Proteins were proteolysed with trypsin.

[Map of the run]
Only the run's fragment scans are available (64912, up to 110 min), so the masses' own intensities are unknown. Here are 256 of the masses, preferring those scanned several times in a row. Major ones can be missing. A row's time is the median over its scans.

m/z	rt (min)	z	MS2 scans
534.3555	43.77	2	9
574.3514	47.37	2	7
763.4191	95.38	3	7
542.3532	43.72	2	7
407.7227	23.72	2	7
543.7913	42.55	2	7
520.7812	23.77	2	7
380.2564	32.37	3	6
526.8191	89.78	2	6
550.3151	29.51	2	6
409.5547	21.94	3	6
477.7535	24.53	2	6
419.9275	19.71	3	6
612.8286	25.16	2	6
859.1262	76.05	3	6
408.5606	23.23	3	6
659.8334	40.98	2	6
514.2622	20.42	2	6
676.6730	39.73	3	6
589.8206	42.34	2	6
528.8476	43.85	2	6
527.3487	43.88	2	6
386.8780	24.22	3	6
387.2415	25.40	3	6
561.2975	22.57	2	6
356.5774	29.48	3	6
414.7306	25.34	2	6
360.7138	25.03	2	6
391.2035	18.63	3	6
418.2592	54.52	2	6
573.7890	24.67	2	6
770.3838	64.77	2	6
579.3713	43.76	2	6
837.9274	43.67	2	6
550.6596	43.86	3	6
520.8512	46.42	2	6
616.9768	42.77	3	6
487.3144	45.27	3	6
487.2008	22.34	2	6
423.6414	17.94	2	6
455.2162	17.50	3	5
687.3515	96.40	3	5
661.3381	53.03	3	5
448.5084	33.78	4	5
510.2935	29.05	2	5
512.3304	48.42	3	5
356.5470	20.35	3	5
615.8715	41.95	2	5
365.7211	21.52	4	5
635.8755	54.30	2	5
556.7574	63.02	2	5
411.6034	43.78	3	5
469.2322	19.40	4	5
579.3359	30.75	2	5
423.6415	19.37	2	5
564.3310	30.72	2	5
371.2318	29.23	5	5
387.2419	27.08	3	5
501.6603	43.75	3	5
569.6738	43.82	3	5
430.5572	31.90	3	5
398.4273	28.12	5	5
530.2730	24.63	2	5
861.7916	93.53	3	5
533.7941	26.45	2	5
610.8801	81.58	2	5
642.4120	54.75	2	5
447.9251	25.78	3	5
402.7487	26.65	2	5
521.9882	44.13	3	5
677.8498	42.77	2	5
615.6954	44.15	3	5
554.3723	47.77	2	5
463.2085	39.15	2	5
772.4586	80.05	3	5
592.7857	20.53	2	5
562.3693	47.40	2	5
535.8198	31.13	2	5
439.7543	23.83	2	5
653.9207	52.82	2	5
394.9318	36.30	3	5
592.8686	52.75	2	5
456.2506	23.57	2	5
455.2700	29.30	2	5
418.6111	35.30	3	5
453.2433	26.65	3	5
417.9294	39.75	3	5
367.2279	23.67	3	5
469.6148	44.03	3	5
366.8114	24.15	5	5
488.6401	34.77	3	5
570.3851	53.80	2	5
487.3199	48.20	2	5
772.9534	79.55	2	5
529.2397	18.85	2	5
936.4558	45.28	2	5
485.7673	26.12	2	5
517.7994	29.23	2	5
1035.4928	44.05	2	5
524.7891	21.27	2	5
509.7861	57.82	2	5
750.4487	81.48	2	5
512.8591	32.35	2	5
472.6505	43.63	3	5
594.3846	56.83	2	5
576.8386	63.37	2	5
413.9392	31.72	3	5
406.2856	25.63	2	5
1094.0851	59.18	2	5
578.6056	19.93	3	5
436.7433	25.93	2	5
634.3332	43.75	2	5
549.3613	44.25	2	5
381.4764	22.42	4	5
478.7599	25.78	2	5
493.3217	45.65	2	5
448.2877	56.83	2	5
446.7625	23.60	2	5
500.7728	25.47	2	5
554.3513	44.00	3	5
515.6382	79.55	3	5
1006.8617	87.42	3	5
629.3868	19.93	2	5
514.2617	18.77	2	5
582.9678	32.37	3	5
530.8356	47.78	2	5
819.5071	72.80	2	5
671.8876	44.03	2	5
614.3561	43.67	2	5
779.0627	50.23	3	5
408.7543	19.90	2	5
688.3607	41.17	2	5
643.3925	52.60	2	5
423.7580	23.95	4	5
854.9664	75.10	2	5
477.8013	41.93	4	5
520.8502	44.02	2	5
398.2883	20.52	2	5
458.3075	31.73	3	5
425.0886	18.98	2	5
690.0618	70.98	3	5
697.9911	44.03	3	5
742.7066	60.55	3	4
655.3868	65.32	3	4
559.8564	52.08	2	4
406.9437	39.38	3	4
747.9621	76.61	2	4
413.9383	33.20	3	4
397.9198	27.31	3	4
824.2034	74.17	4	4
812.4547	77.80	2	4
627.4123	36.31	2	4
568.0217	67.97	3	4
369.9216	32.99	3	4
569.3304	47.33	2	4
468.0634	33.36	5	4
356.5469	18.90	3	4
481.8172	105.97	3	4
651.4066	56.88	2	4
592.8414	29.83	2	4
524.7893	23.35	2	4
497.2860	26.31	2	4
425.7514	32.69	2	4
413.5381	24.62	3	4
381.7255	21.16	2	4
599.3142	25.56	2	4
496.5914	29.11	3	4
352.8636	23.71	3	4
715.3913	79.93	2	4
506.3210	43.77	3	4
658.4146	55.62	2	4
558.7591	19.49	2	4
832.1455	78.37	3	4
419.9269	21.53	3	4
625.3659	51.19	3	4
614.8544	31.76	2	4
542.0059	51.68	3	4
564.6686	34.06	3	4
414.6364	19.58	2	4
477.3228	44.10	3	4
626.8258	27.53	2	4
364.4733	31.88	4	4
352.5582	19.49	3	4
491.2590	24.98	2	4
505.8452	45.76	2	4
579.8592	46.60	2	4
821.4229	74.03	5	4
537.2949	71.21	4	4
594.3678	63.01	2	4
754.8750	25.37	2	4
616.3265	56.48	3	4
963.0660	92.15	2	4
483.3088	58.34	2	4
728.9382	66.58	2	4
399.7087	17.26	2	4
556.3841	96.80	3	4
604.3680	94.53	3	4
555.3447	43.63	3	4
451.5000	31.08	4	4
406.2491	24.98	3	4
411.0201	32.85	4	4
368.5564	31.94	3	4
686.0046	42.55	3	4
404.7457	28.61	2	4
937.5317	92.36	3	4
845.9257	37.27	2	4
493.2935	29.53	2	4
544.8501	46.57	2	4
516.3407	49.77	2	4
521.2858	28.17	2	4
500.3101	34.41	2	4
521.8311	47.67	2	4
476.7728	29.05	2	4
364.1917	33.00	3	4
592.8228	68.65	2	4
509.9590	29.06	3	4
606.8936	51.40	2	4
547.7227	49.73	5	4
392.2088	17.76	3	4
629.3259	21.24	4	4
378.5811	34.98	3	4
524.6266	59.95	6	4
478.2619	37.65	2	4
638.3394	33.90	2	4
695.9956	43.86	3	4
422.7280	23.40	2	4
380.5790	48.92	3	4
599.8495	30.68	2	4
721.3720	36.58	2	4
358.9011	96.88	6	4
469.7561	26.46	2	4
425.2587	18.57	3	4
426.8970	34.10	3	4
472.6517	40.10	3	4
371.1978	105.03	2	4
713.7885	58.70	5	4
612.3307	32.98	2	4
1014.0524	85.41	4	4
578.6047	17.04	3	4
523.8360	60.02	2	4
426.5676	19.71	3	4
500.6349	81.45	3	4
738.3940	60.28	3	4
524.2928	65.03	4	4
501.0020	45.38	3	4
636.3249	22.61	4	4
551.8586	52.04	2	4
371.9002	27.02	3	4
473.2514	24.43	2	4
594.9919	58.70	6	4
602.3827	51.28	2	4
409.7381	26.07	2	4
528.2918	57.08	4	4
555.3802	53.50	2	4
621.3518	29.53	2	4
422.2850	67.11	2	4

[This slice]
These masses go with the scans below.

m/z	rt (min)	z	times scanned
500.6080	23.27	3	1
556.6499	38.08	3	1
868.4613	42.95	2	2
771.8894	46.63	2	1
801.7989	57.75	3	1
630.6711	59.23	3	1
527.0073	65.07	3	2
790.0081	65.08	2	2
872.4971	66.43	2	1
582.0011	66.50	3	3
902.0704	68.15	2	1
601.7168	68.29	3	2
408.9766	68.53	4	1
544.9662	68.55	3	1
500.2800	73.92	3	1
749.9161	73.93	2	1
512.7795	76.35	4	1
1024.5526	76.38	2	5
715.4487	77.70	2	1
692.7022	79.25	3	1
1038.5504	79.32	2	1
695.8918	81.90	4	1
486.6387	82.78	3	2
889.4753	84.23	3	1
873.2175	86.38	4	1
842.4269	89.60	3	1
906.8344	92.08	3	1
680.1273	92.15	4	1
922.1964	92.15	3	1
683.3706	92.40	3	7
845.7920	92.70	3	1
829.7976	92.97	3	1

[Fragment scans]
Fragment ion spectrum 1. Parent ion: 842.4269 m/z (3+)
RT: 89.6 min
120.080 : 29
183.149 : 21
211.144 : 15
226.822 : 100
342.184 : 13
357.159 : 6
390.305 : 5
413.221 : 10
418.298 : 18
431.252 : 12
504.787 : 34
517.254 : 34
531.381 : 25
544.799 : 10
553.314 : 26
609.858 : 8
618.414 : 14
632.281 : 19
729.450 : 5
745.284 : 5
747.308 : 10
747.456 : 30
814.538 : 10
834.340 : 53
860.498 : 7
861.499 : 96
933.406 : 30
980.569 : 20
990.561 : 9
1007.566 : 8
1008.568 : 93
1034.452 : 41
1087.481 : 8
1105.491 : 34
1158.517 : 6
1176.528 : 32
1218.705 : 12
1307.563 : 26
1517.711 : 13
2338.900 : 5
What each peak is:
517.254	y5
632.281	y6 +D
747.308	y7 +D
834.340	y8 +S
933.406	y9 +V
1034.452	y10 +T
1105.491	y11 +A
1176.528	y12 +A
1307.563	y13 +M
1517.711	y15 +PI
418.298	b1 +[+304.2071]-L
531.381	b2 +L
618.414	b3 +S
747.456	b4 +E
861.499	b5 +N
1008.568	b6 +F
1218.705	b8 +PI
1087.481	y11-H2O
1158.517	y12-H2O
729.450	b4-H2O
990.561	b6-H2O
390.305	a1
980.569	a6
183.149	internal-PI-CO
211.144	internal-PI
342.184	internal-PIM
413.221	internal-PIMA
120.080	imm. F
Ranking:
  [+304.2071]-LLSENFPIMAATVSDDMGGPR - very high

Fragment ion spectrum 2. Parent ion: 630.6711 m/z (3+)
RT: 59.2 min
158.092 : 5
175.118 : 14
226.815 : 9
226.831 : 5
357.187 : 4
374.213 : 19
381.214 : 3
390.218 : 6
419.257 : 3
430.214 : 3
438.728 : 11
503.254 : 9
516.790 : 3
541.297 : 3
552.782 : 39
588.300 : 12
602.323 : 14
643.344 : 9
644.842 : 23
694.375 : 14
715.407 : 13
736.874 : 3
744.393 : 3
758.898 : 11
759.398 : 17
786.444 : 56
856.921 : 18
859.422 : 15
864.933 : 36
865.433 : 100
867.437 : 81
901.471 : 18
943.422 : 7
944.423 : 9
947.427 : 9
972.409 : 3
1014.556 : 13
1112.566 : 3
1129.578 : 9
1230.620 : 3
What each peak is:
175.118	y1 +R
374.213	y3 +QA
503.254	y4 +E
602.323	y5 +V
715.407	y6 +L
786.444	y7 +A
901.471	y8 +D
1014.556	y9 +I
1129.578	y10 +D
643.344	y11²⁺ +R
419.257	b1 +[+304.2071]-N
381.214	b4²⁺ +GER
438.728	b5²⁺ +D
552.782	b7²⁺ +ID
588.300	b8²⁺ +A
644.842	b9²⁺ +L
694.375	b10²⁺ +V
758.898	b11²⁺ +E
158.092	y1-NH3
357.187	y3-NH3
744.393	b4-NH3
859.422	b5-NH3
430.214	b5-NH3²⁺
759.398	b11²⁺ isotope
Ranking:
  [+304.2071]-NGERDIDALVEQAR - very high

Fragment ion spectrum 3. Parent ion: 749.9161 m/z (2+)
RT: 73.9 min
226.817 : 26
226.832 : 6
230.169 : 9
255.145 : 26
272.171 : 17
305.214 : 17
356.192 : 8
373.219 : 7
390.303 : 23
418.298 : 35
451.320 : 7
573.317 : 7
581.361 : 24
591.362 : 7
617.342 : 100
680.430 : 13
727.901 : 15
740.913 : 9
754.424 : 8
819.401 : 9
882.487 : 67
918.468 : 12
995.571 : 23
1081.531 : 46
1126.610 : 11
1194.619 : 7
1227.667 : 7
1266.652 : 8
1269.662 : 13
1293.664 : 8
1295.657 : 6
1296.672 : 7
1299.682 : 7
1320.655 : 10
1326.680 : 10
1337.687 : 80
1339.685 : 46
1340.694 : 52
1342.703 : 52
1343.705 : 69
What each peak is:
272.171	y2 +PR
373.219	y3 +T
617.342	y5 +IM
819.401	y7 +SD
918.468	y8 +V
1081.531	y9 +Y
418.298	b1 +[+304.2071]-I
581.361	b2 +Y
680.430	b3 +V
882.487	b5 +SD
995.571	b6 +I
1126.610	b7 +M
1227.667	b8 +T
255.145	y2-NH3
356.192	y3-NH3
390.303	a1
740.913	p-H2O²⁺
305.214	whole tag
Ranking:
  [+304.2071]-IYVSDIMTPR - very high

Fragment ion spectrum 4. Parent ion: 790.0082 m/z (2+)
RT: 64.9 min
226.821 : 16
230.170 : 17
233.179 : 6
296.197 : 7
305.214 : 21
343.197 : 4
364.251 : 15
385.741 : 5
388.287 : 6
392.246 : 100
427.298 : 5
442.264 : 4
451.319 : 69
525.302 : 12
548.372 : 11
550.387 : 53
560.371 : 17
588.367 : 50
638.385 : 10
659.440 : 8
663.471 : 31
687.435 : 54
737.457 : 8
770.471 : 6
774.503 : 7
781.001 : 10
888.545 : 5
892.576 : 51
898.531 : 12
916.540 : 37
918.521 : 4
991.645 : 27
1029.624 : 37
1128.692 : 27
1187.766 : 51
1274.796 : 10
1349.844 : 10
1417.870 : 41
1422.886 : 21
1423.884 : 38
What each peak is:
451.319	y1 +K[+304.2071]
550.387	y2 +V
663.471	y3 +I
892.576	y5 +TQ
991.645	y6 +V
1187.766	y8 +PV
392.246	b1 +[+304.2071]-S
588.367	b3 +PV
687.435	b4 +V
916.540	b6 +TQ
1029.624	b7 +I
1128.692	b8 +V
774.503	y4-NH3
770.471	b5-H2O
898.531	b6-H2O
364.251	a1
560.371	a3
659.440	a4
888.545	a6
781.001	p-H2O²⁺
296.197	internal-PVV
343.197	internal-TQI
442.264	internal-VTQI
525.302	internal-PVVTQ
638.385	internal-PVVTQI
305.214	whole tag
Ranking:
  [+304.2071]-SPVVTQIVK[+304.2071] - very high

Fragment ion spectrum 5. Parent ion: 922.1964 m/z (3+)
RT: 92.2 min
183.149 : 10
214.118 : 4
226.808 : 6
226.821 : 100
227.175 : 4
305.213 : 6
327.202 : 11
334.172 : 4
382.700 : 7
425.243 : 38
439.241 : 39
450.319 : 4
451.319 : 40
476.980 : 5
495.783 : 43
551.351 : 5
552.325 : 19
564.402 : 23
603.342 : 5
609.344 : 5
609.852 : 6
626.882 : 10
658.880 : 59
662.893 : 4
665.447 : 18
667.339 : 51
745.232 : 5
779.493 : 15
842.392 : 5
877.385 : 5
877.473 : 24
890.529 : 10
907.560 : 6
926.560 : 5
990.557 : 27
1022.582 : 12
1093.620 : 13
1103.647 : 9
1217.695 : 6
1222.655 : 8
What each peak is:
451.319	y1 +K[+304.2071]
564.402	y2 +L
665.447	y3 +T
779.493	y4 +N
907.560	y5 +Q
1022.582	y6 +D
1093.620	y7 +A
1222.655	y8 +E
667.339	b3 +[+304.2071]-NTM[+15.9949]
877.473	b5 +PI
990.557	b6 +L
1103.647	b7 +I
1217.695	b8 +N
890.529	y5-NH3
603.342	b3-CH4SO
926.560	b6-CH4SO
327.202	internal-INV
551.351	internal-PILIN
305.213	whole tag
Ranking:
  [+304.2071]-NTM[+15.9949]PILINVLLEADQNTLK[+304.2071] - very high

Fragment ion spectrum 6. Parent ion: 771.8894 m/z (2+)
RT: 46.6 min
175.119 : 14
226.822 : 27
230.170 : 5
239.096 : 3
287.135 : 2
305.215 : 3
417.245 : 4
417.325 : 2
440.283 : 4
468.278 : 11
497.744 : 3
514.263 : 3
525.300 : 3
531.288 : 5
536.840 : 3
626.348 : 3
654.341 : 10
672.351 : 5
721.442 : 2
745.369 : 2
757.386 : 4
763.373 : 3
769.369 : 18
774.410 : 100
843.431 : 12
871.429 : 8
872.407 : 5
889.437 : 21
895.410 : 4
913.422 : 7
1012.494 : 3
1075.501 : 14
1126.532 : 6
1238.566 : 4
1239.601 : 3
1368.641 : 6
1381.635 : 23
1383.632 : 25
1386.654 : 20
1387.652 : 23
What each peak is:
175.119	y1 +R
417.245	y3 +LE
531.288	y4 +N
774.410	y7 +GSV
889.437	y8 +N[+0.9840]
1075.501	y10 +GE
468.278	b1 +[+304.2071]-Y
525.300	b2 +G
654.341	b3 +E
769.369	b4 +N[+0.9840]
913.422	b6 +GS
1012.494	b7 +V
1126.532	b8 +N
287.135	y2-NH3
514.263	y4-NH3
757.386	y7-NH3
871.429	y8-H2O
872.407	y8-NH3
895.410	b6-H2O
440.283	a1
626.348	a3
763.373	p-NH3²⁺
305.215	whole tag
Ranking:
  [+304.2071]-YGEN[+0.9840]GSVNLER - very high

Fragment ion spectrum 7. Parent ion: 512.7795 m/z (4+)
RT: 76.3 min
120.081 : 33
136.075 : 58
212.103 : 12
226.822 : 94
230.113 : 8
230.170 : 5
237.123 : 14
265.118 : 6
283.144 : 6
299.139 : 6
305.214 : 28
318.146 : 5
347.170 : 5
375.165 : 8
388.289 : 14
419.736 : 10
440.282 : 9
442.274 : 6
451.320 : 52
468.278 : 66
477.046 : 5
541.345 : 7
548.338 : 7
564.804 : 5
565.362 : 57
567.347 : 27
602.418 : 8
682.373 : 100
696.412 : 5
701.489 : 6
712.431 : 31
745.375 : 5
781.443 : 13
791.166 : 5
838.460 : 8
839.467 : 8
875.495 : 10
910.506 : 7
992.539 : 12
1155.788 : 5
What each peak is:
451.320	y1 +K[+304.2071]
565.362	y2 +N
712.431	y3 +F
875.495	y4 +Y
468.278	b1 +[+304.2071]-Y
567.347	b2 +V
682.373	b3 +D
781.443	b4 +V
838.460	b5 +G
548.338	y2-NH3
992.539	b7-H2O
440.282	a1
212.103	internal-GAT-H2O
230.113	internal-GAT
237.123	internal-TY-CO
265.118	internal-TY
120.081	imm. F
136.075	imm. Y
305.214	whole tag
839.467	b5 isotope
Ranking:
  [+304.2071]-YVDVGATYYFNK[+304.2071] - very high

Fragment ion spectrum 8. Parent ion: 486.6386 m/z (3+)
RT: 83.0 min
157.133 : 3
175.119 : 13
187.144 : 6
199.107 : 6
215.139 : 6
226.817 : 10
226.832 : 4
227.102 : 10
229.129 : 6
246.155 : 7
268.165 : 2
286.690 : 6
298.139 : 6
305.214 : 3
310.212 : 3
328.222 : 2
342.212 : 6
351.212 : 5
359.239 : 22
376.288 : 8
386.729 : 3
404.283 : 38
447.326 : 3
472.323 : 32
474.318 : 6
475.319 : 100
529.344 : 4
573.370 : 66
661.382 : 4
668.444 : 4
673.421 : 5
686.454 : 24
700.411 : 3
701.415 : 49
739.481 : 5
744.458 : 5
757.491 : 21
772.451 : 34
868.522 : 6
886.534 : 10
What each peak is:
175.119	y1 +R
246.155	y2 +A
359.239	y3 +L
472.323	y4 +L
573.370	y5 +T
686.454	y6 +L
757.491	y7 +A
886.534	y8 +E
404.283	b1 +[+304.2071]-V
475.319	b2 +A
701.415	b4 +PE
772.451	b5 +A
229.129	y2-NH3
342.212	y3-NH3
668.444	y6-H2O
739.481	y7-H2O
868.522	y8-H2O
376.288	a1
447.326	a2
673.421	a4
744.458	a5
187.144	internal-LT-CO
199.107	internal-PE-CO
215.139	internal-LT
227.102	internal-PE
298.139	internal-APE
310.212	internal-LTL-H2O
328.222	internal-LTL
305.214	whole tag
Ranking:
  [+304.2071]-VAPEALTLLAR - very high

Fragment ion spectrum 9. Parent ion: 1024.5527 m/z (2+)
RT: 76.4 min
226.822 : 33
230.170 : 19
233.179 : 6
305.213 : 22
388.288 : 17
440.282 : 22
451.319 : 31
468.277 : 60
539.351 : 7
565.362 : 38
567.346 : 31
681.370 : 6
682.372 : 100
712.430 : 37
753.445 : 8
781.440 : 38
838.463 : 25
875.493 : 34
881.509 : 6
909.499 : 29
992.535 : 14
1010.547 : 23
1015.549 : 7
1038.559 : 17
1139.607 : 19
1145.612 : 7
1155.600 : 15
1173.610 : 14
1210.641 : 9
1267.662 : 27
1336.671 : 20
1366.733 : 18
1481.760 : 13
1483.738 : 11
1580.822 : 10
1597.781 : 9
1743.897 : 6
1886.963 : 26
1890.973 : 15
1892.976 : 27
The same neutral mass as scan 7, in a different charge state and at about the same time. Recurring here: that scan's b2, b3, b4, b5, y1, y2, y3 and y4.
What each peak is:
451.319	y1 +K[+304.2071]
565.362	y2 +N
712.430	y3 +F
875.493	y4 +Y
1038.559	y5 +Y
1139.607	y6 +T
1210.641	y7 +A
1267.662	y8 +G
1366.733	y9 +V
1481.760	y10 +D
1580.822	y11 +V
468.277	b1 +[+304.2071]-Y
567.346	b2 +V
682.372	b3 +D
781.440	b4 +V
838.463	b5 +G
909.499	b6 +A
1010.547	b7 +T
1173.610	b8 +Y
1336.671	b9 +Y
1483.738	b10 +F
1597.781	b11 +N
992.535	b7-H2O
1155.600	b8-H2O
440.282	a1
539.351	a2
753.445	a4
881.509	a6
1145.612	a8
1015.549	p-H2O²⁺
305.213	whole tag
Ranking:
  [+304.2071]-YVDVGATYYFNK[+304.2071] - very high

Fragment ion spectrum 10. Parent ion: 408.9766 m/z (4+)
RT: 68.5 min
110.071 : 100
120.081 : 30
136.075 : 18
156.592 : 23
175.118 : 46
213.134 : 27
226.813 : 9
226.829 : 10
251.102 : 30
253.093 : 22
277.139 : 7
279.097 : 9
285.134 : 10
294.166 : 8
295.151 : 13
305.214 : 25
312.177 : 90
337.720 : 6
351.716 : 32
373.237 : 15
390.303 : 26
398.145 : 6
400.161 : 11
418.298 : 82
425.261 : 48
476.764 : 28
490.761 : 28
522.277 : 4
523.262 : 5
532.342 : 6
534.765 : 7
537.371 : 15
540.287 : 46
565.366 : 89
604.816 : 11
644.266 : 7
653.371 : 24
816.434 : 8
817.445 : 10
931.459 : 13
What each peak is:
175.118	y1 +R
312.177	y2 +H
156.592	y2²⁺
425.261	y3 +L
213.134	y3²⁺
540.287	y4 +D
653.371	y5 +L
816.434	y6 +Y
931.459	y7 +D
534.765	y8²⁺ +H
418.298	b1 +[+304.2071]-L
565.366	b2 +F
351.716	b3²⁺ +H
817.445	b4 +D
490.761	b5²⁺ +Y
604.816	b7²⁺ +LD
294.166	y2-H2O
295.151	y2-NH3
522.277	y4-H2O
523.262	y4-NH3
390.303	a1
537.371	a2
251.102	internal-DY-CO
253.093	internal-HD
279.097	internal-DY
285.134	internal-FH
400.161	internal-FHD
110.071	imm. H
120.081	imm. F
136.075	imm. Y
305.214	whole tag
Ranking:
  [+304.2071]-LFHDYLDLHR - very high

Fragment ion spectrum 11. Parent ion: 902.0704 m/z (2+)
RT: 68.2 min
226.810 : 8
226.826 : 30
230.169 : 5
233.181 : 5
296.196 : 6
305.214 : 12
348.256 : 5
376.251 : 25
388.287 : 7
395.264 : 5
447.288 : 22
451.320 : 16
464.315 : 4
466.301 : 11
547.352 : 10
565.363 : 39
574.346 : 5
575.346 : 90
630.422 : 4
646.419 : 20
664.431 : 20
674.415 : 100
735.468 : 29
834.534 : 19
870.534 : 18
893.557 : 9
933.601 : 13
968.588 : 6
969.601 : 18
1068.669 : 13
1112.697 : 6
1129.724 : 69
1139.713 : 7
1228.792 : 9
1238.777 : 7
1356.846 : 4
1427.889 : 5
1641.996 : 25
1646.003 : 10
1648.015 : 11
What each peak is:
451.320	y1 +K[+304.2071]
565.363	y2 +N
664.431	y3 +V
735.468	y4 +A
834.534	y5 +V
933.601	y6 +V
1129.724	y8 +PV
1228.792	y9 +V
1356.846	y10 +Q
1427.889	y11 +A
376.251	b1 +[+304.2071]-A
447.288	b2 +A
575.346	b3 +Q
674.415	b4 +V
870.534	b6 +PV
969.601	b7 +V
1068.669	b8 +V
1139.713	b9 +A
1238.777	b10 +V
646.419	y3-H2O
1112.697	y8-NH3
348.256	a1
547.352	a3
893.557	p-NH3²⁺
296.196	internal-VPV
395.264	internal-VPVV
466.301	internal-PVVVA
305.214	whole tag
Ranking:
  [+304.2071]-AAQVPVVVAVNK[+304.2071] - very high

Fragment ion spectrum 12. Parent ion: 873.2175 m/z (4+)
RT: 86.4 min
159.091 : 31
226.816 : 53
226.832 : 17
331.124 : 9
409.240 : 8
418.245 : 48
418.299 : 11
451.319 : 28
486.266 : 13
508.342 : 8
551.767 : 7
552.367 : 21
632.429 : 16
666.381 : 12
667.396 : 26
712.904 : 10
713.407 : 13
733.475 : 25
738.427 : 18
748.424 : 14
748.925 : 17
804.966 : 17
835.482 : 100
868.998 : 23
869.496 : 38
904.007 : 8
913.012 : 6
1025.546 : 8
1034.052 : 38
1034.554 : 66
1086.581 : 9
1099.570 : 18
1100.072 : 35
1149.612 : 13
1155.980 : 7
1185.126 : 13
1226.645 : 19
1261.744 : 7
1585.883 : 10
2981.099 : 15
What each peak is:
451.319	y1 +K[+304.2071]
552.367	y2 +T
667.396	y3 +D
738.427	y4 +A
835.482	y5 +P
418.245	y5²⁺
418.299	b1 +[+304.2071]-L
632.429	b3 +TI
733.475	b4 +T
712.904	b10²⁺
748.424	b11²⁺ +A
804.966	b12²⁺ +L
868.998	b13²⁺ +Q
1034.052	b16²⁺ +SQD
1099.570	b17²⁺ +M
409.240	y5-H2O²⁺
1025.546	b16-NH3²⁺
1226.645	b20-NH3²⁺
331.124	internal-SQD
159.091	imm. W
713.407	b10²⁺ isotope
748.925	b11²⁺ isotope
869.496	b13²⁺ isotope
1034.554	b16²⁺ isotope
1100.072	b17²⁺ isotope
Ranking:
  [+304.2071]-LTITPETINHALQSQDMVATWPADTK[+304.2071] - very high

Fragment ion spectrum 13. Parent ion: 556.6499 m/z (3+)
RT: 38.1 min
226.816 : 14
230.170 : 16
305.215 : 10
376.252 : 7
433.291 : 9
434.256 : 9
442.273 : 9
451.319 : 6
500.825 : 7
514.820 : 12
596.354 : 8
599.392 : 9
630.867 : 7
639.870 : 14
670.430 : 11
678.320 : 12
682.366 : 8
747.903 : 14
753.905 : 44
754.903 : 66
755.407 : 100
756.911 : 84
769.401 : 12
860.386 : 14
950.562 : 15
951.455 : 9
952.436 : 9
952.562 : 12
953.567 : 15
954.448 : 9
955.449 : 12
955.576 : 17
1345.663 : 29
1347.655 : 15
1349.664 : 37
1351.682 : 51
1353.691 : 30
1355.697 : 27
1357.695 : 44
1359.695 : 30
What each peak is:
860.386	y8
376.252	b1 +[+304.2071]-A
433.291	b3²⁺ +K[+304.2071]G
514.820	b4²⁺ +Y
596.354	b5²⁺ +Y
639.870	b6²⁺ +S
630.867	b6-H2O²⁺
305.215	whole tag
Ranking:
  [+304.2071]-AK[+304.2071]GYYSAGSR - high

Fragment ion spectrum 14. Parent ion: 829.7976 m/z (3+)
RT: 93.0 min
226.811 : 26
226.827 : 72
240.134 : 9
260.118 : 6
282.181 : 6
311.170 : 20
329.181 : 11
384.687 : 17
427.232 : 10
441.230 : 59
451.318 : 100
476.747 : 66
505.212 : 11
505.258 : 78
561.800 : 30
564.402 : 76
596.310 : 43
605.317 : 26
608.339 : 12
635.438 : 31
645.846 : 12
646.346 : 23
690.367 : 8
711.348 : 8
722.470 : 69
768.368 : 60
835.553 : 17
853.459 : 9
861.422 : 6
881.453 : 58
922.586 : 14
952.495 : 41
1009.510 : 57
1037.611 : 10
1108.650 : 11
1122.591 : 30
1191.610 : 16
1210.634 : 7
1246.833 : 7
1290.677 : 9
What each peak is:
451.318	y1 +K[+304.2071]
564.402	y2 +I
635.438	y3 +A
722.470	y4 +S
835.553	y5 +L
922.586	y6 +S
1037.611	y7 +D
1108.650	y8 +A
608.339	b3 +[+304.2071]-TMA
711.348	b4 +C
768.368	b5 +G
881.453	b6 +I
952.495	b7 +A
1009.510	b8 +G
1122.591	b9 +L
1191.610	b10-H2O
1290.677	b11-H2O
853.459	a6
329.181	internal-AGLS
Ranking:
  [+304.2071]-TMACGIAGLSVAADSLSAIK[+304.2071] - very high

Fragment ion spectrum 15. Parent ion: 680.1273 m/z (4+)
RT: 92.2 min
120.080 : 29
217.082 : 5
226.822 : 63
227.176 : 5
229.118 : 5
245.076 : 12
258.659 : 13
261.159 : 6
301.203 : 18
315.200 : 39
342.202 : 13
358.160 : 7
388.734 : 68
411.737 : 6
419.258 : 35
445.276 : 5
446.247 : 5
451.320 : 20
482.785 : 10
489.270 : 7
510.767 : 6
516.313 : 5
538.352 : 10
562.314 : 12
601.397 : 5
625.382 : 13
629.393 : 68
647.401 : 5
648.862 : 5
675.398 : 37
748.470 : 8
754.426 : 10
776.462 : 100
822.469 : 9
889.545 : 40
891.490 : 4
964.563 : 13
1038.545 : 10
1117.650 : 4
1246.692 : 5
What each peak is:
451.320	y1 +K[+304.2071]
538.352	y2 +S
625.382	y3 +S
754.426	y4 +E
964.563	y6 +PL
482.785	y6²⁺
562.314	b3 +[+304.2071]-AEG
675.398	b4 +L
822.469	b5 +F
1038.545	b7 +SE
891.490	b6-H2O
647.401	a4
120.080	imm. F
Ranking:
  [+304.2071]-AEGLFSELGLTPSFPLESSK[+304.2071] - high

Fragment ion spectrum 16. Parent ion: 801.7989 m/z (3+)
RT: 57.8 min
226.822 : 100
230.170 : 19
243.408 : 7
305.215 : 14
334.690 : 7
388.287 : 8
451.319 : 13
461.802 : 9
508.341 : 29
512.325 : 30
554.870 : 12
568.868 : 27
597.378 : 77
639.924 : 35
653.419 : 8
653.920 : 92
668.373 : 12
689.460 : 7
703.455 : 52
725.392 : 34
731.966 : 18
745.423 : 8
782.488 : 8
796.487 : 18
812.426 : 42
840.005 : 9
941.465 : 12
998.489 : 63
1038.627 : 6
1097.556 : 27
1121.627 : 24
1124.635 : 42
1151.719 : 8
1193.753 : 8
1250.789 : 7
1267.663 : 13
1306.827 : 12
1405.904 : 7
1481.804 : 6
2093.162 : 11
What each peak is:
451.319	y1 +K[+304.2071]
508.341	y2 +G
668.373	y3 +C[+57.0215]
334.690	y3²⁺
725.392	y4 +G
812.426	y5 +S
941.465	y6 +E
998.489	y7 +G
1097.556	y8 +V
1267.663	y10 +GL
1481.804	y12 +TL
461.802	b3²⁺ +[+304.2071]-K[+304.2071]GQ
512.325	b4²⁺ +T
568.868	b5²⁺ +L
1193.753	b6 +G
597.378	b6²⁺
1306.827	b7 +L
653.920	b7²⁺
1405.904	b8 +V
703.455	b8²⁺
731.966	b9²⁺ +G
796.487	b10²⁺ +E
840.005	b11²⁺ +S
305.215	whole tag
Ranking:
  [+304.2071]-K[+304.2071]GQTLGLVGESGC[+57.0215]GK[+304.2071] - moderate
  [+304.2071]-K[+304.2071]GQTLGIVGESGC[+57.0215]GK[+304.2071] - very low
I/L variants: identical fragment masses.

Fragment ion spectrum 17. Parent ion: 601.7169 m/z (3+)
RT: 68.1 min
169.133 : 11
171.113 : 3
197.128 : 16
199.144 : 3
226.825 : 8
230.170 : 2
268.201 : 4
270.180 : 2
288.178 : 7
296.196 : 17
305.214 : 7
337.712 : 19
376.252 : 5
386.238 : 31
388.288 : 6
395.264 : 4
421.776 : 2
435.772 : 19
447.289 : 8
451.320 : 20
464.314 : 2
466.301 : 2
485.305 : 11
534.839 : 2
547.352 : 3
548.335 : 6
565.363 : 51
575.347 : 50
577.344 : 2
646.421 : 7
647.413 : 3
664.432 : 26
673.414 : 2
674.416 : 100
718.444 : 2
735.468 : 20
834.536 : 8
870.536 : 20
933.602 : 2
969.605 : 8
The same neutral mass as scan 11, at another charge and at about the same time. The peaks in common include scan 11's b6, b7, y1, y2, y3, y4, y5 and y6.
What each peak is:
451.320	y1 +K[+304.2071]
565.363	y2 +N
664.432	y3 +V
735.468	y4 +A
834.536	y5 +V
933.602	y6 +V
376.252	b1 +[+304.2071]-A
447.289	b2 +A
575.347	b3 +Q
674.416	b4 +V
870.536	b6 +PV
969.605	b7 +V
548.335	y2-NH3
646.421	y3-H2O
718.444	y4-NH3
547.352	a3
169.133	internal-VP-CO
171.113	internal-VA
197.128	internal-VP
199.144	internal-VV
270.180	internal-VVA
296.196	internal-VPV
395.264	internal-VPVV
466.301	internal-PVVVA
305.214	whole tag
Ranking:
  [+304.2071]-AAQVPVVVAVNK[+304.2071] - very high

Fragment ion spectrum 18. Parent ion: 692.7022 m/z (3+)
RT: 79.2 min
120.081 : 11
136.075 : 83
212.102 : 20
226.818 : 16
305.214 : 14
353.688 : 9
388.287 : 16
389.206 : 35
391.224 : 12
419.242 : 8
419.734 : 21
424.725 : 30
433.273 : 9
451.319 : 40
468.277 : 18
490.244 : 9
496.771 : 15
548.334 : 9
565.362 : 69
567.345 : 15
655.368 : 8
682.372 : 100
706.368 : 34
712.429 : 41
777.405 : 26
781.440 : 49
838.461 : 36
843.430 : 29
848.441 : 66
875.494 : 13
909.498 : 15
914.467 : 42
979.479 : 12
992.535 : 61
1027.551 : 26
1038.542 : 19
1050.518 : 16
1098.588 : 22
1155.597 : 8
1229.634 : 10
Against scan 9, the neutral mass is about 27.99 Da heavier. Recurring here: that scan's b3, b4, b5, b6, y1, y2, y3 and y4. Shifted by that mass: scan 9's b7 to 1038.542.
What each peak is:
451.319	y1 +K[+304.2071]
565.362	y2 +N
712.429	y3 +F
875.494	y4 +Y
468.277	b1 +[+304.2071]-Y
567.345	b2 +V
682.372	b3 +D
781.440	b4 +V
838.461	b5 +G
909.498	b6 +A
1038.542	b7 +T[+27.9949]
548.334	y2-NH3
120.081	imm. F
136.075	imm. Y
305.214	whole tag
Ranking:
  [+304.2071]-YVDVGAT[+27.9949]YYFNK[+304.2071] - high

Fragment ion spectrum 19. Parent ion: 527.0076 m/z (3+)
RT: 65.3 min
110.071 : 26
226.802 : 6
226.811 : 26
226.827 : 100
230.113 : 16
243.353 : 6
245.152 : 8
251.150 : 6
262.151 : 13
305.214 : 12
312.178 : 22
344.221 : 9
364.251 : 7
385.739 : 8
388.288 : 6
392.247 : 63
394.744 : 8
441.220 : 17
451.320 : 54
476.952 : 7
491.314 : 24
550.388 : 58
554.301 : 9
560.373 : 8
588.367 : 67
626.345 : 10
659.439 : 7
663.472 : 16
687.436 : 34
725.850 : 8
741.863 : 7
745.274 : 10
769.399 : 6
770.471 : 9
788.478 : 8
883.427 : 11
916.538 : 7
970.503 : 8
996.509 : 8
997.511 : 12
Same neutral mass as scan 4, at another charge and at about the same time. Recurring here: scan 4's b1, b3, b4, b6, y1, y2 and y3.
What each peak is:
451.320	y1 +K[+304.2071]
550.388	y2 +V
663.472	y3 +I
392.247	b1 +[+304.2071]-S
588.367	b3 +PV
687.436	b4 +V
788.478	b5 +T
916.538	b6 +Q
770.471	b5-H2O
364.251	a1
560.373	a3
659.439	a4
230.113	internal-TQ
305.214	whole tag
Ranking:
  [+304.2071]-SPVVTQIVK[+304.2071] - very high

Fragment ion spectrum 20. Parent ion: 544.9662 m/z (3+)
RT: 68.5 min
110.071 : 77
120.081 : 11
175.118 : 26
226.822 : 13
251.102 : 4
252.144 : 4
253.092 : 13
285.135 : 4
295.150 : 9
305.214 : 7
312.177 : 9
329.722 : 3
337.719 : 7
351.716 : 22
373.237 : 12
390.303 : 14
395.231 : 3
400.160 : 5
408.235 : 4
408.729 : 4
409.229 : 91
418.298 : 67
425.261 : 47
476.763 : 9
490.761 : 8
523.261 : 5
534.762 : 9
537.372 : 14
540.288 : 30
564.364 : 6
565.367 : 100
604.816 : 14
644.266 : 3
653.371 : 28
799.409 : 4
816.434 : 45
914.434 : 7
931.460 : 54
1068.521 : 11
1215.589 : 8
Same neutral mass as scan 10, at another charge and at about the same time. The peaks in common include that scan's y1, y2, y3, y4, y5, y6, y7 and y8²⁺.
What each peak is:
175.118	y1 +R
312.177	y2 +H
425.261	y3 +L
540.288	y4 +D
653.371	y5 +L
816.434	y6 +Y
931.460	y7 +D
1068.521	y8 +H
534.762	y8²⁺
1215.589	y9 +F
418.298	b1 +[+304.2071]-L
565.367	b2 +F
351.716	b3²⁺ +H
409.229	b4²⁺ +D
490.761	b5²⁺ +Y
604.816	b7²⁺ +LD
295.150	y2-NH3
408.235	y3-NH3
523.261	y4-NH3
799.409	y6-NH3
914.434	y7-NH3
390.303	a1
537.372	a2
253.092	internal-HD
285.135	internal-FH
400.160	internal-FHD
110.071	imm. H
120.081	imm. F
305.214	whole tag
Ranking:
  [+304.2071]-LFHDYLDLHR - very high

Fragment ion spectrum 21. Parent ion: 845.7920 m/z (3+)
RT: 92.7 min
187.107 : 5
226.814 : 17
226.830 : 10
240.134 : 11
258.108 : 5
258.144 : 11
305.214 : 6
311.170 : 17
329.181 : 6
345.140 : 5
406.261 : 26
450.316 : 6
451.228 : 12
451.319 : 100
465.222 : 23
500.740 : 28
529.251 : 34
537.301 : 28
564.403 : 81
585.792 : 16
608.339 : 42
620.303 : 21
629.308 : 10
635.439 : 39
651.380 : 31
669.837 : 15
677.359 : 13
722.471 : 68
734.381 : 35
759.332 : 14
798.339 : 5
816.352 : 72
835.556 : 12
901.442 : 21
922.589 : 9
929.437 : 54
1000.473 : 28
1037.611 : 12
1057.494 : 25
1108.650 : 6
Against scan 14, the neutral mass is about 47.98 Da heavier. Recurring here: that scan's y1, y2, y3, y4, y5, y6, y7 and y8. Moved by the same mass: scan 14's b4 to 759.332, b5 to 816.352, b6 to 929.437, b7 to 1000.473, b8 to 1057.494.
What each peak is:
451.319	y1 +K[+304.2071]
564.403	y2 +I
635.439	y3 +A
722.471	y4 +S
835.556	y5 +L
922.589	y6 +S
1037.611	y7 +D
1108.650	y8 +A
406.261	b1 +[+304.2071]-T
537.301	b2 +M
608.339	b3 +A
759.332	b4 +C[+47.9847]
816.352	b5 +G
929.437	b6 +I
1000.473	b7 +A
1057.494	b8 +G
798.339	b5-H2O
901.442	a6
187.107	internal-SV
240.134	internal-GLS-H2O
258.108	internal-AAD
258.144	internal-GLS
329.181	internal-AGLS
345.140	internal-AADS
305.214	whole tag
Ranking:
  [+304.2071]-TMAC[+47.9847]GIAGLSVAADSLSAIK[+304.2071] - high

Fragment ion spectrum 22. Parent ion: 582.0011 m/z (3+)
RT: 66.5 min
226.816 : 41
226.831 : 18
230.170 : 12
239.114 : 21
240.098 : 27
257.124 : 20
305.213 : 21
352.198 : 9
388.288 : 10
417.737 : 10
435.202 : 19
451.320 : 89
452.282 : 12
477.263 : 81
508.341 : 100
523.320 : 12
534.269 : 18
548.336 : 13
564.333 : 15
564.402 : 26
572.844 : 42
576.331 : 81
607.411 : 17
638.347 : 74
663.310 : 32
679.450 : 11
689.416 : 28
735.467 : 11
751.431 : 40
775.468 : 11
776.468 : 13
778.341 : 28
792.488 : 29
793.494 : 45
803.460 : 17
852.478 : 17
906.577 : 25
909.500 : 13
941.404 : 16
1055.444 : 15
What each peak is:
451.320	y1 +K[+304.2071]
508.341	y2 +G
607.411	y3 +V
452.282	b1 +[+304.2071]-F
523.320	b2 +A
638.347	b3 +D
751.431	b4 +L
852.478	b5 +T
909.500	b6 +G
576.331	p-NH3³⁺
305.213	whole tag
Ranking:
  [+304.2071]-FADLTGNNVGK[+304.2071] - very high
Apparently also in the isolation window: [+304.2071]-GDVLNYDEVMER (3+), giving y3 435.202, b2 477.263, y4 534.269, y5 663.310, b4 689.416, y6 778.341, b5 803.460, y7 941.404, y8 1055.444

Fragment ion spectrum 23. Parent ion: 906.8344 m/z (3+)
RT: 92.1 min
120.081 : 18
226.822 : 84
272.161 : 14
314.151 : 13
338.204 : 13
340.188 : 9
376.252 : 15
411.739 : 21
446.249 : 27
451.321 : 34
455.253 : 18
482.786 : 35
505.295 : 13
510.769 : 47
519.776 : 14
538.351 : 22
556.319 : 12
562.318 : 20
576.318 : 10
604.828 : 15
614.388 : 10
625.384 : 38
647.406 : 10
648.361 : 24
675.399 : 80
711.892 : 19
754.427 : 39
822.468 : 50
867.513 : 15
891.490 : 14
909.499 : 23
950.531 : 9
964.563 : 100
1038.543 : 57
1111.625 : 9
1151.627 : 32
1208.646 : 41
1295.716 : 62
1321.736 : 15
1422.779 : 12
What each peak is:
451.321	y1 +K[+304.2071]
538.351	y2 +S
625.384	y3 +S
754.427	y4 +E
867.513	y5 +L
964.563	y6 +P
482.786	y6²⁺
1111.625	y7 +F
556.319	y7²⁺
1295.716	y9 +PS
648.361	y9²⁺
376.252	b1 +[+304.2071]-A
505.295	b2 +E
562.318	b3 +G
675.399	b4 +L
822.468	b5 +F
909.499	b6 +S
1038.543	b7 +E
1151.627	b8 +L
1208.646	b9 +G
1321.736	b10 +L
1422.779	b11 +T
891.490	b6-H2O
647.406	a4
272.161	internal-GLT
340.188	internal-PLE
120.081	imm. F
Ranking:
  [+304.2071]-AEGLFSELGLTPSFPLESSK[+304.2071] isolated at M+1 - very high

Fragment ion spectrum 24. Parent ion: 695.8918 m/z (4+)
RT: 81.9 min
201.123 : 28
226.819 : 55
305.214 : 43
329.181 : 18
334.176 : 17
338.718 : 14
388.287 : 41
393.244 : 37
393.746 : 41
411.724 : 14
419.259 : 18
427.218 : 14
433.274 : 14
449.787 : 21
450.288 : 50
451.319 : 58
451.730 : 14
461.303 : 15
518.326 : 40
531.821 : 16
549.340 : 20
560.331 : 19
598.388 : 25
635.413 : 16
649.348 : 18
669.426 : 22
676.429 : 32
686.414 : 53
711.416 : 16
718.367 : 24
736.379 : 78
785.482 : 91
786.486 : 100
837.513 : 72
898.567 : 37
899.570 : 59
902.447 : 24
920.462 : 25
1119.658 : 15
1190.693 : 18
What each peak is:
451.319	y1 +K[+304.2071]
598.388	y2 +F
669.426	y3 +A
837.513	y5 +PA
419.259	y5²⁺
635.413	y6²⁺ +K[+304.2071]
433.274	b1 +[+304.2071]-Q
649.348	b3 +ES
736.379	b4 +S
920.462	b6 +PS
718.367	b4-H2O
902.447	b6-H2O
427.218	internal-PSLE
711.416	internal-FMK[+304.2071]
305.214	whole tag
Ranking:
  [+304.2071]-QESSPSLEAFMK[+304.2071]PAAFK[+304.2071] - very high

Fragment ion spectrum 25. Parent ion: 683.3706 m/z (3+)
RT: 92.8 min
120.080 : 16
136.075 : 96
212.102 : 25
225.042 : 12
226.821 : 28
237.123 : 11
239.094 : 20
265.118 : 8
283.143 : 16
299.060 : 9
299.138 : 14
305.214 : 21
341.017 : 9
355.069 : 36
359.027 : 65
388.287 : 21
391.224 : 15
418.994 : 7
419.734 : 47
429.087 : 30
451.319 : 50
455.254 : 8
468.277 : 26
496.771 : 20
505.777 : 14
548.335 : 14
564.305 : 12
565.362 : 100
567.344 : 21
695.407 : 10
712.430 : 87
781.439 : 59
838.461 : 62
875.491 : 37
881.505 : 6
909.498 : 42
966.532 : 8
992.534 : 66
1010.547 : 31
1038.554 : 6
The same neutral mass as scan 9, at another charge, but 16 min later. The peaks in common include scan 9's b5, b6, b7, y1, y2, y3, y4 and y5.
What each peak is:
451.319	y1 +K[+304.2071]
565.362	y2 +N
712.430	y3 +F
875.491	y4 +Y
1038.554	y5 +Y
468.277	b1 +[+304.2071]-Y
567.344	b2 +V
781.439	b4 +DV
838.461	b5 +G
909.498	b6 +A
1010.547	b7 +T
548.335	y2-NH3
695.407	y3-NH3
992.534	b7-H2O
881.505	a6
237.123	internal-TY-CO
265.118	internal-TY
120.080	imm. F
136.075	imm. Y
305.214	whole tag
Ranking:
  [+304.2071]-YVDVGATYYFNK[+304.2071] - very high

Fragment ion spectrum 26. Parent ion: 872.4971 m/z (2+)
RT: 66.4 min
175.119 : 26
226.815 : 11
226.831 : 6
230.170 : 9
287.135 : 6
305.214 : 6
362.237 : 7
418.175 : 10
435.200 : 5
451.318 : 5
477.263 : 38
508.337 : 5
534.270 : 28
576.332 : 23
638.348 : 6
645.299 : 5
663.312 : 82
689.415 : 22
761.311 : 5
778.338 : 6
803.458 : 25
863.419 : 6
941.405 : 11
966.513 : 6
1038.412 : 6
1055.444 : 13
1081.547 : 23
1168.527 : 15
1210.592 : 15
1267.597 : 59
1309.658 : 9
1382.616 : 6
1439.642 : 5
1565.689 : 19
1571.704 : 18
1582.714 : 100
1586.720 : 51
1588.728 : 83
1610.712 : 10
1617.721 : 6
Same neutral mass as scan 22, in a different charge state and at about the same time. The peaks in common include that scan's b3, y1 and y2.
What each peak is:
451.318	y1 +K[+304.2071]
508.337	y2 +G
638.348	b3 +[+304.2071]-FAD
305.214	whole tag
Ranking:
  [+304.2071]-FADLTGNNVGK[+304.2071] - high
Apparently also in the isolation window: [+304.2071]-GDVLNYDEVMER (2+), giving y1 175.119, y3 435.200, b2 477.263, y4 534.270, b3 576.332, y5 663.312, b4 689.415, y6 778.338, b5 803.458, y7 941.405, y8 1055.444, b7 1081.547, y9 1168.527, b8 1210.592, y10 1267.597, b9 1309.658

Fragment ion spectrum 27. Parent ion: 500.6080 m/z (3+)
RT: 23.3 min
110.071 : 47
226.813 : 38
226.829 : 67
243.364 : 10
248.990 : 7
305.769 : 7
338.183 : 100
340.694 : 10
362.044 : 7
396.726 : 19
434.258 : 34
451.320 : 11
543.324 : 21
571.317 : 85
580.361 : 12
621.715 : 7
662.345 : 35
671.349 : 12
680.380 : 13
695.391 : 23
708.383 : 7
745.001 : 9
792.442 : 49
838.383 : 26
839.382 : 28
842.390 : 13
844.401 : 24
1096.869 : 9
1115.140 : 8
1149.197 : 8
What each peak is:
451.320	y1 +K[+304.2071]
580.361	y2 +E
695.391	y3 +D
792.442	y4 +P
396.726	y4²⁺
434.258	b1 +[+304.2071]-E
571.317	b2 +H
708.383	b3 +H
543.324	a2
680.380	a3
110.071	imm. H
Ranking:
  [+304.2071]-EHHPDEK[+304.2071] - high

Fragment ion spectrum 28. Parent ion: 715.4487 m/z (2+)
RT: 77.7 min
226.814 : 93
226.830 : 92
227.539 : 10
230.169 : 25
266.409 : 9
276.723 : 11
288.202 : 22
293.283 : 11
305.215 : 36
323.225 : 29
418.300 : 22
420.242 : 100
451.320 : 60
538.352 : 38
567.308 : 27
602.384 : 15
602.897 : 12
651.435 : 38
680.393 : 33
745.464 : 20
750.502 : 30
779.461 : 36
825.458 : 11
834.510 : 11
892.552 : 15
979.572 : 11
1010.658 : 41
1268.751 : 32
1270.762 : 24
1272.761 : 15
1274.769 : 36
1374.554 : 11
What each peak is:
451.320	y1 +K[+304.2071]
538.352	y2 +S
651.435	y3 +L
750.502	y4 +V
418.300	b1 +[+304.2071]-I
680.393	b3 +DF
779.461	b4 +V
892.552	b5 +L
979.572	b6 +S
305.215	whole tag
Ranking:
  [+304.2071]-IDFVLSK[+304.2071] - very high

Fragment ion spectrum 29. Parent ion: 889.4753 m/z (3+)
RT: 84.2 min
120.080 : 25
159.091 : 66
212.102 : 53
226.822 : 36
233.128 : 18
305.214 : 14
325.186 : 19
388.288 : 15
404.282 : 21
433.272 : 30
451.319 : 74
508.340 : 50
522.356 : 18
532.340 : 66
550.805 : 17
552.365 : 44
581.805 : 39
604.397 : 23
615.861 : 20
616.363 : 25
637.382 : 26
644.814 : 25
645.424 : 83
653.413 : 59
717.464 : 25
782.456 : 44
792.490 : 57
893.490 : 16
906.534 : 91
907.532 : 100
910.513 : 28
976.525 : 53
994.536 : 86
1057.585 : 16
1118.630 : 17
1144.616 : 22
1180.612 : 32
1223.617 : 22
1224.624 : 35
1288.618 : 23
What each peak is:
451.319	y1 +K[+304.2071]
552.365	y2 +T
653.413	y3 +T
782.456	y4 +E
910.513	y5 +Q
1057.585	y6 +F
1144.616	y7 +S
404.282	b1 +[+304.2071]-V
604.397	b3 +SL
994.536	b7
1180.612	b8 +W
893.490	y5-NH3
976.525	b7-H2O
120.080	imm. F
159.091	imm. W
305.214	whole tag
Ranking:
  [+304.2071]-VSLSTDSWISAASFQETTK[+304.2071] - very high

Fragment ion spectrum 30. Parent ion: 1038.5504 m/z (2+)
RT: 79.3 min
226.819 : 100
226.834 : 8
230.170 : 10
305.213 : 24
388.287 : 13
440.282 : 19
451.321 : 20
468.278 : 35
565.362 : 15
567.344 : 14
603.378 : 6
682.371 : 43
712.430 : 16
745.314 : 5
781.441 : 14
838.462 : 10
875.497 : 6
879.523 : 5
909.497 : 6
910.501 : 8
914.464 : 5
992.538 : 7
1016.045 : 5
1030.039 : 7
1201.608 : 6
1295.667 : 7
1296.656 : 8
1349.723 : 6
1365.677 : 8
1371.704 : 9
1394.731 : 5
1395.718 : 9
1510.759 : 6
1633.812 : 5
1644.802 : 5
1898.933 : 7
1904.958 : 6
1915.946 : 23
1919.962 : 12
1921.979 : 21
Same neutral mass as scan 18, in a different charge state and at about the same time. The peaks in common include that scan's b3, b4, b5, b6, y1, y2, y3 and y4.
What each peak is:
451.321	y1 +K[+304.2071]
565.362	y2 +N
712.430	y3 +F
875.497	y4 +Y
1295.667	y8
1394.731	y9 +V
468.278	b1 +[+304.2071]-Y
567.344	b2 +V
682.371	b3 +D
781.441	b4 +V
838.462	b5 +G
909.497	b6 +A
1201.608	b8 +T[+27.9949]Y
440.282	a1
1030.039	p-NH3²⁺
305.213	whole tag
Ranking:
  [+304.2071]-YVDVGAT[+27.9949]YYFNK[+304.2071] - moderate

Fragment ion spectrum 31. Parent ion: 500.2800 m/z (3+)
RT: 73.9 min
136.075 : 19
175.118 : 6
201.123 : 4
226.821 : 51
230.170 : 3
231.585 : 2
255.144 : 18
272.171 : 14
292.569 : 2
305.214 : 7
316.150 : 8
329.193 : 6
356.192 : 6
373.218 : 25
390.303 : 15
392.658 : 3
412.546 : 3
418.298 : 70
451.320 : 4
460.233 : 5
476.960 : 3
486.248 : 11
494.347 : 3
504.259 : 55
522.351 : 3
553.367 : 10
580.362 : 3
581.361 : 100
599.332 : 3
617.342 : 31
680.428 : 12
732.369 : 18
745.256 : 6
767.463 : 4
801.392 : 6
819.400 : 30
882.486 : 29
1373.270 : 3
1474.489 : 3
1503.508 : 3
Same neutral mass as scan 3, at another charge and at about the same time. The peaks in common include scan 3's b1, b2, b3, b5, y2, y3, y5 and y7.
What each peak is:
175.118	y1 +R
272.171	y2 +P
373.218	y3 +T
504.259	y4 +M
617.342	y5 +I
732.369	y6 +D
819.400	y7 +S
418.298	b1 +[+304.2071]-I
581.361	b2 +Y
680.428	b3 +V
767.463	b4 +S
882.486	b5 +D
255.144	y2-NH3
356.192	y3-NH3
486.248	y4-H2O
599.332	y5-H2O
801.392	y7-H2O
390.303	a1
553.367	a2
316.150	internal-SDI
136.075	imm. Y
305.214	whole tag
Ranking:
  [+304.2071]-IYVSDIMTPR - very high

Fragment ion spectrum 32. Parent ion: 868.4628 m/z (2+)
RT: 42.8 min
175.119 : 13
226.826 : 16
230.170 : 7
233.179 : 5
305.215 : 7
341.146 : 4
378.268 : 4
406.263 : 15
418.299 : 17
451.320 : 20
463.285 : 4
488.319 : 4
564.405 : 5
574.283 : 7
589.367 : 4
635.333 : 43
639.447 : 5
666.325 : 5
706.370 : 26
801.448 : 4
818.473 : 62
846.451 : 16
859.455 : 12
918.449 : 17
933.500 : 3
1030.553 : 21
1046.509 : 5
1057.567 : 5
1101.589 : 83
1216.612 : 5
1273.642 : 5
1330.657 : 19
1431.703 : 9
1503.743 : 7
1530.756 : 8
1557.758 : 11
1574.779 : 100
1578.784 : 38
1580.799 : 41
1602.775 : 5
What each peak is:
175.119	y1 +R
488.319	y4 +TIV
589.367	y5 +T
818.473	y7 +QT
933.500	y8 +D
1030.553	y9 +P
1101.589	y10 +A
1216.612	y11 +D
1273.642	y12 +G
1330.657	y13 +G
406.263	b1 +[+304.2071]-T
463.285	b2 +G
635.333	b4 +GD
706.370	b5 +A
918.449	b7 +PD
1046.509	b8 +Q
801.448	y7-NH3
378.268	a1
859.455	p-H2O²⁺
341.146	internal-PDQ
305.215	whole tag
Ranking:
  [+304.2071]-TGGDAPDQTTTIVR - very high

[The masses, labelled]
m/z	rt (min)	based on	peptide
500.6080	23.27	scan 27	[+304.2071]-EHHPDEK[+304.2071]
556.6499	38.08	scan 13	[+304.2071]-AK[+304.2071]GYYSAGSR
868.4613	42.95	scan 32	[+304.2071]-TGGDAPDQTTTIVR
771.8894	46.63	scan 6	[+304.2071]-YGEN[+0.9840]GSVNLER
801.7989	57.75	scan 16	[+304.2071]-K[+304.2071]GQTLGLVGESGC[+57.0215]GK[+304.2071] (I or L uncertain)
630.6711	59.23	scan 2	[+304.2071]-NGERDIDALVEQAR
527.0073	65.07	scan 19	[+304.2071]-SPVVTQIVK[+304.2071]
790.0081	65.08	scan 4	[+304.2071]-SPVVTQIVK[+304.2071]
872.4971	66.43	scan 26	[+304.2071]-FADLTGNNVGK[+304.2071]
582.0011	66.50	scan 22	[+304.2071]-FADLTGNNVGK[+304.2071]
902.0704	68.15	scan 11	[+304.2071]-AAQVPVVVAVNK[+304.2071]
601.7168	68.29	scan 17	[+304.2071]-AAQVPVVVAVNK[+304.2071]
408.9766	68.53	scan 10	[+304.2071]-LFHDYLDLHR
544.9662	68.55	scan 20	[+304.2071]-LFHDYLDLHR
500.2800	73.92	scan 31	[+304.2071]-IYVSDIMTPR
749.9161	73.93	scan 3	[+304.2071]-IYVSDIMTPR
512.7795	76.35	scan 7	[+304.2071]-YVDVGATYYFNK[+304.2071]
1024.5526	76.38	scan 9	[+304.2071]-YVDVGATYYFNK[+304.2071]
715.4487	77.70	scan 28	[+304.2071]-IDFVLSK[+304.2071]
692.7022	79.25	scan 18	[+304.2071]-YVDVGAT[+27.9949]YYFNK[+304.2071]
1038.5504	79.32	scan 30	[+304.2071]-YVDVGAT[+27.9949]YYFNK[+304.2071] (uncertain)
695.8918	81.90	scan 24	[+304.2071]-QESSPSLEAFMK[+304.2071]PAAFK[+304.2071]
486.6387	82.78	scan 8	[+304.2071]-VAPEALTLLAR
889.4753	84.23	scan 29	[+304.2071]-VSLSTDSWISAASFQETTK[+304.2071]
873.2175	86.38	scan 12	[+304.2071]-LTITPETINHALQSQDMVATWPADTK[+304.2071]
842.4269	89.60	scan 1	[+304.2071]-LLSENFPIMAATVSDDMGGPR
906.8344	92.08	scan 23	[+304.2071]-AEGLFSELGLTPSFPLESSK[+304.2071] isolated at M+1
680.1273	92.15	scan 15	[+304.2071]-AEGLFSELGLTPSFPLESSK[+304.2071]
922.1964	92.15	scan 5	[+304.2071]-NTM[+15.9949]PILINVLLEADQNTLK[+304.2071]
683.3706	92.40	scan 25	[+304.2071]-YVDVGATYYFNK[+304.2071]
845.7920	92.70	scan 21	[+304.2071]-TMAC[+47.9847]GIAGLSVAADSLSAIK[+304.2071]
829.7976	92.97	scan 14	[+304.2071]-TMACGIAGLSVAADSLSAIK[+304.2071]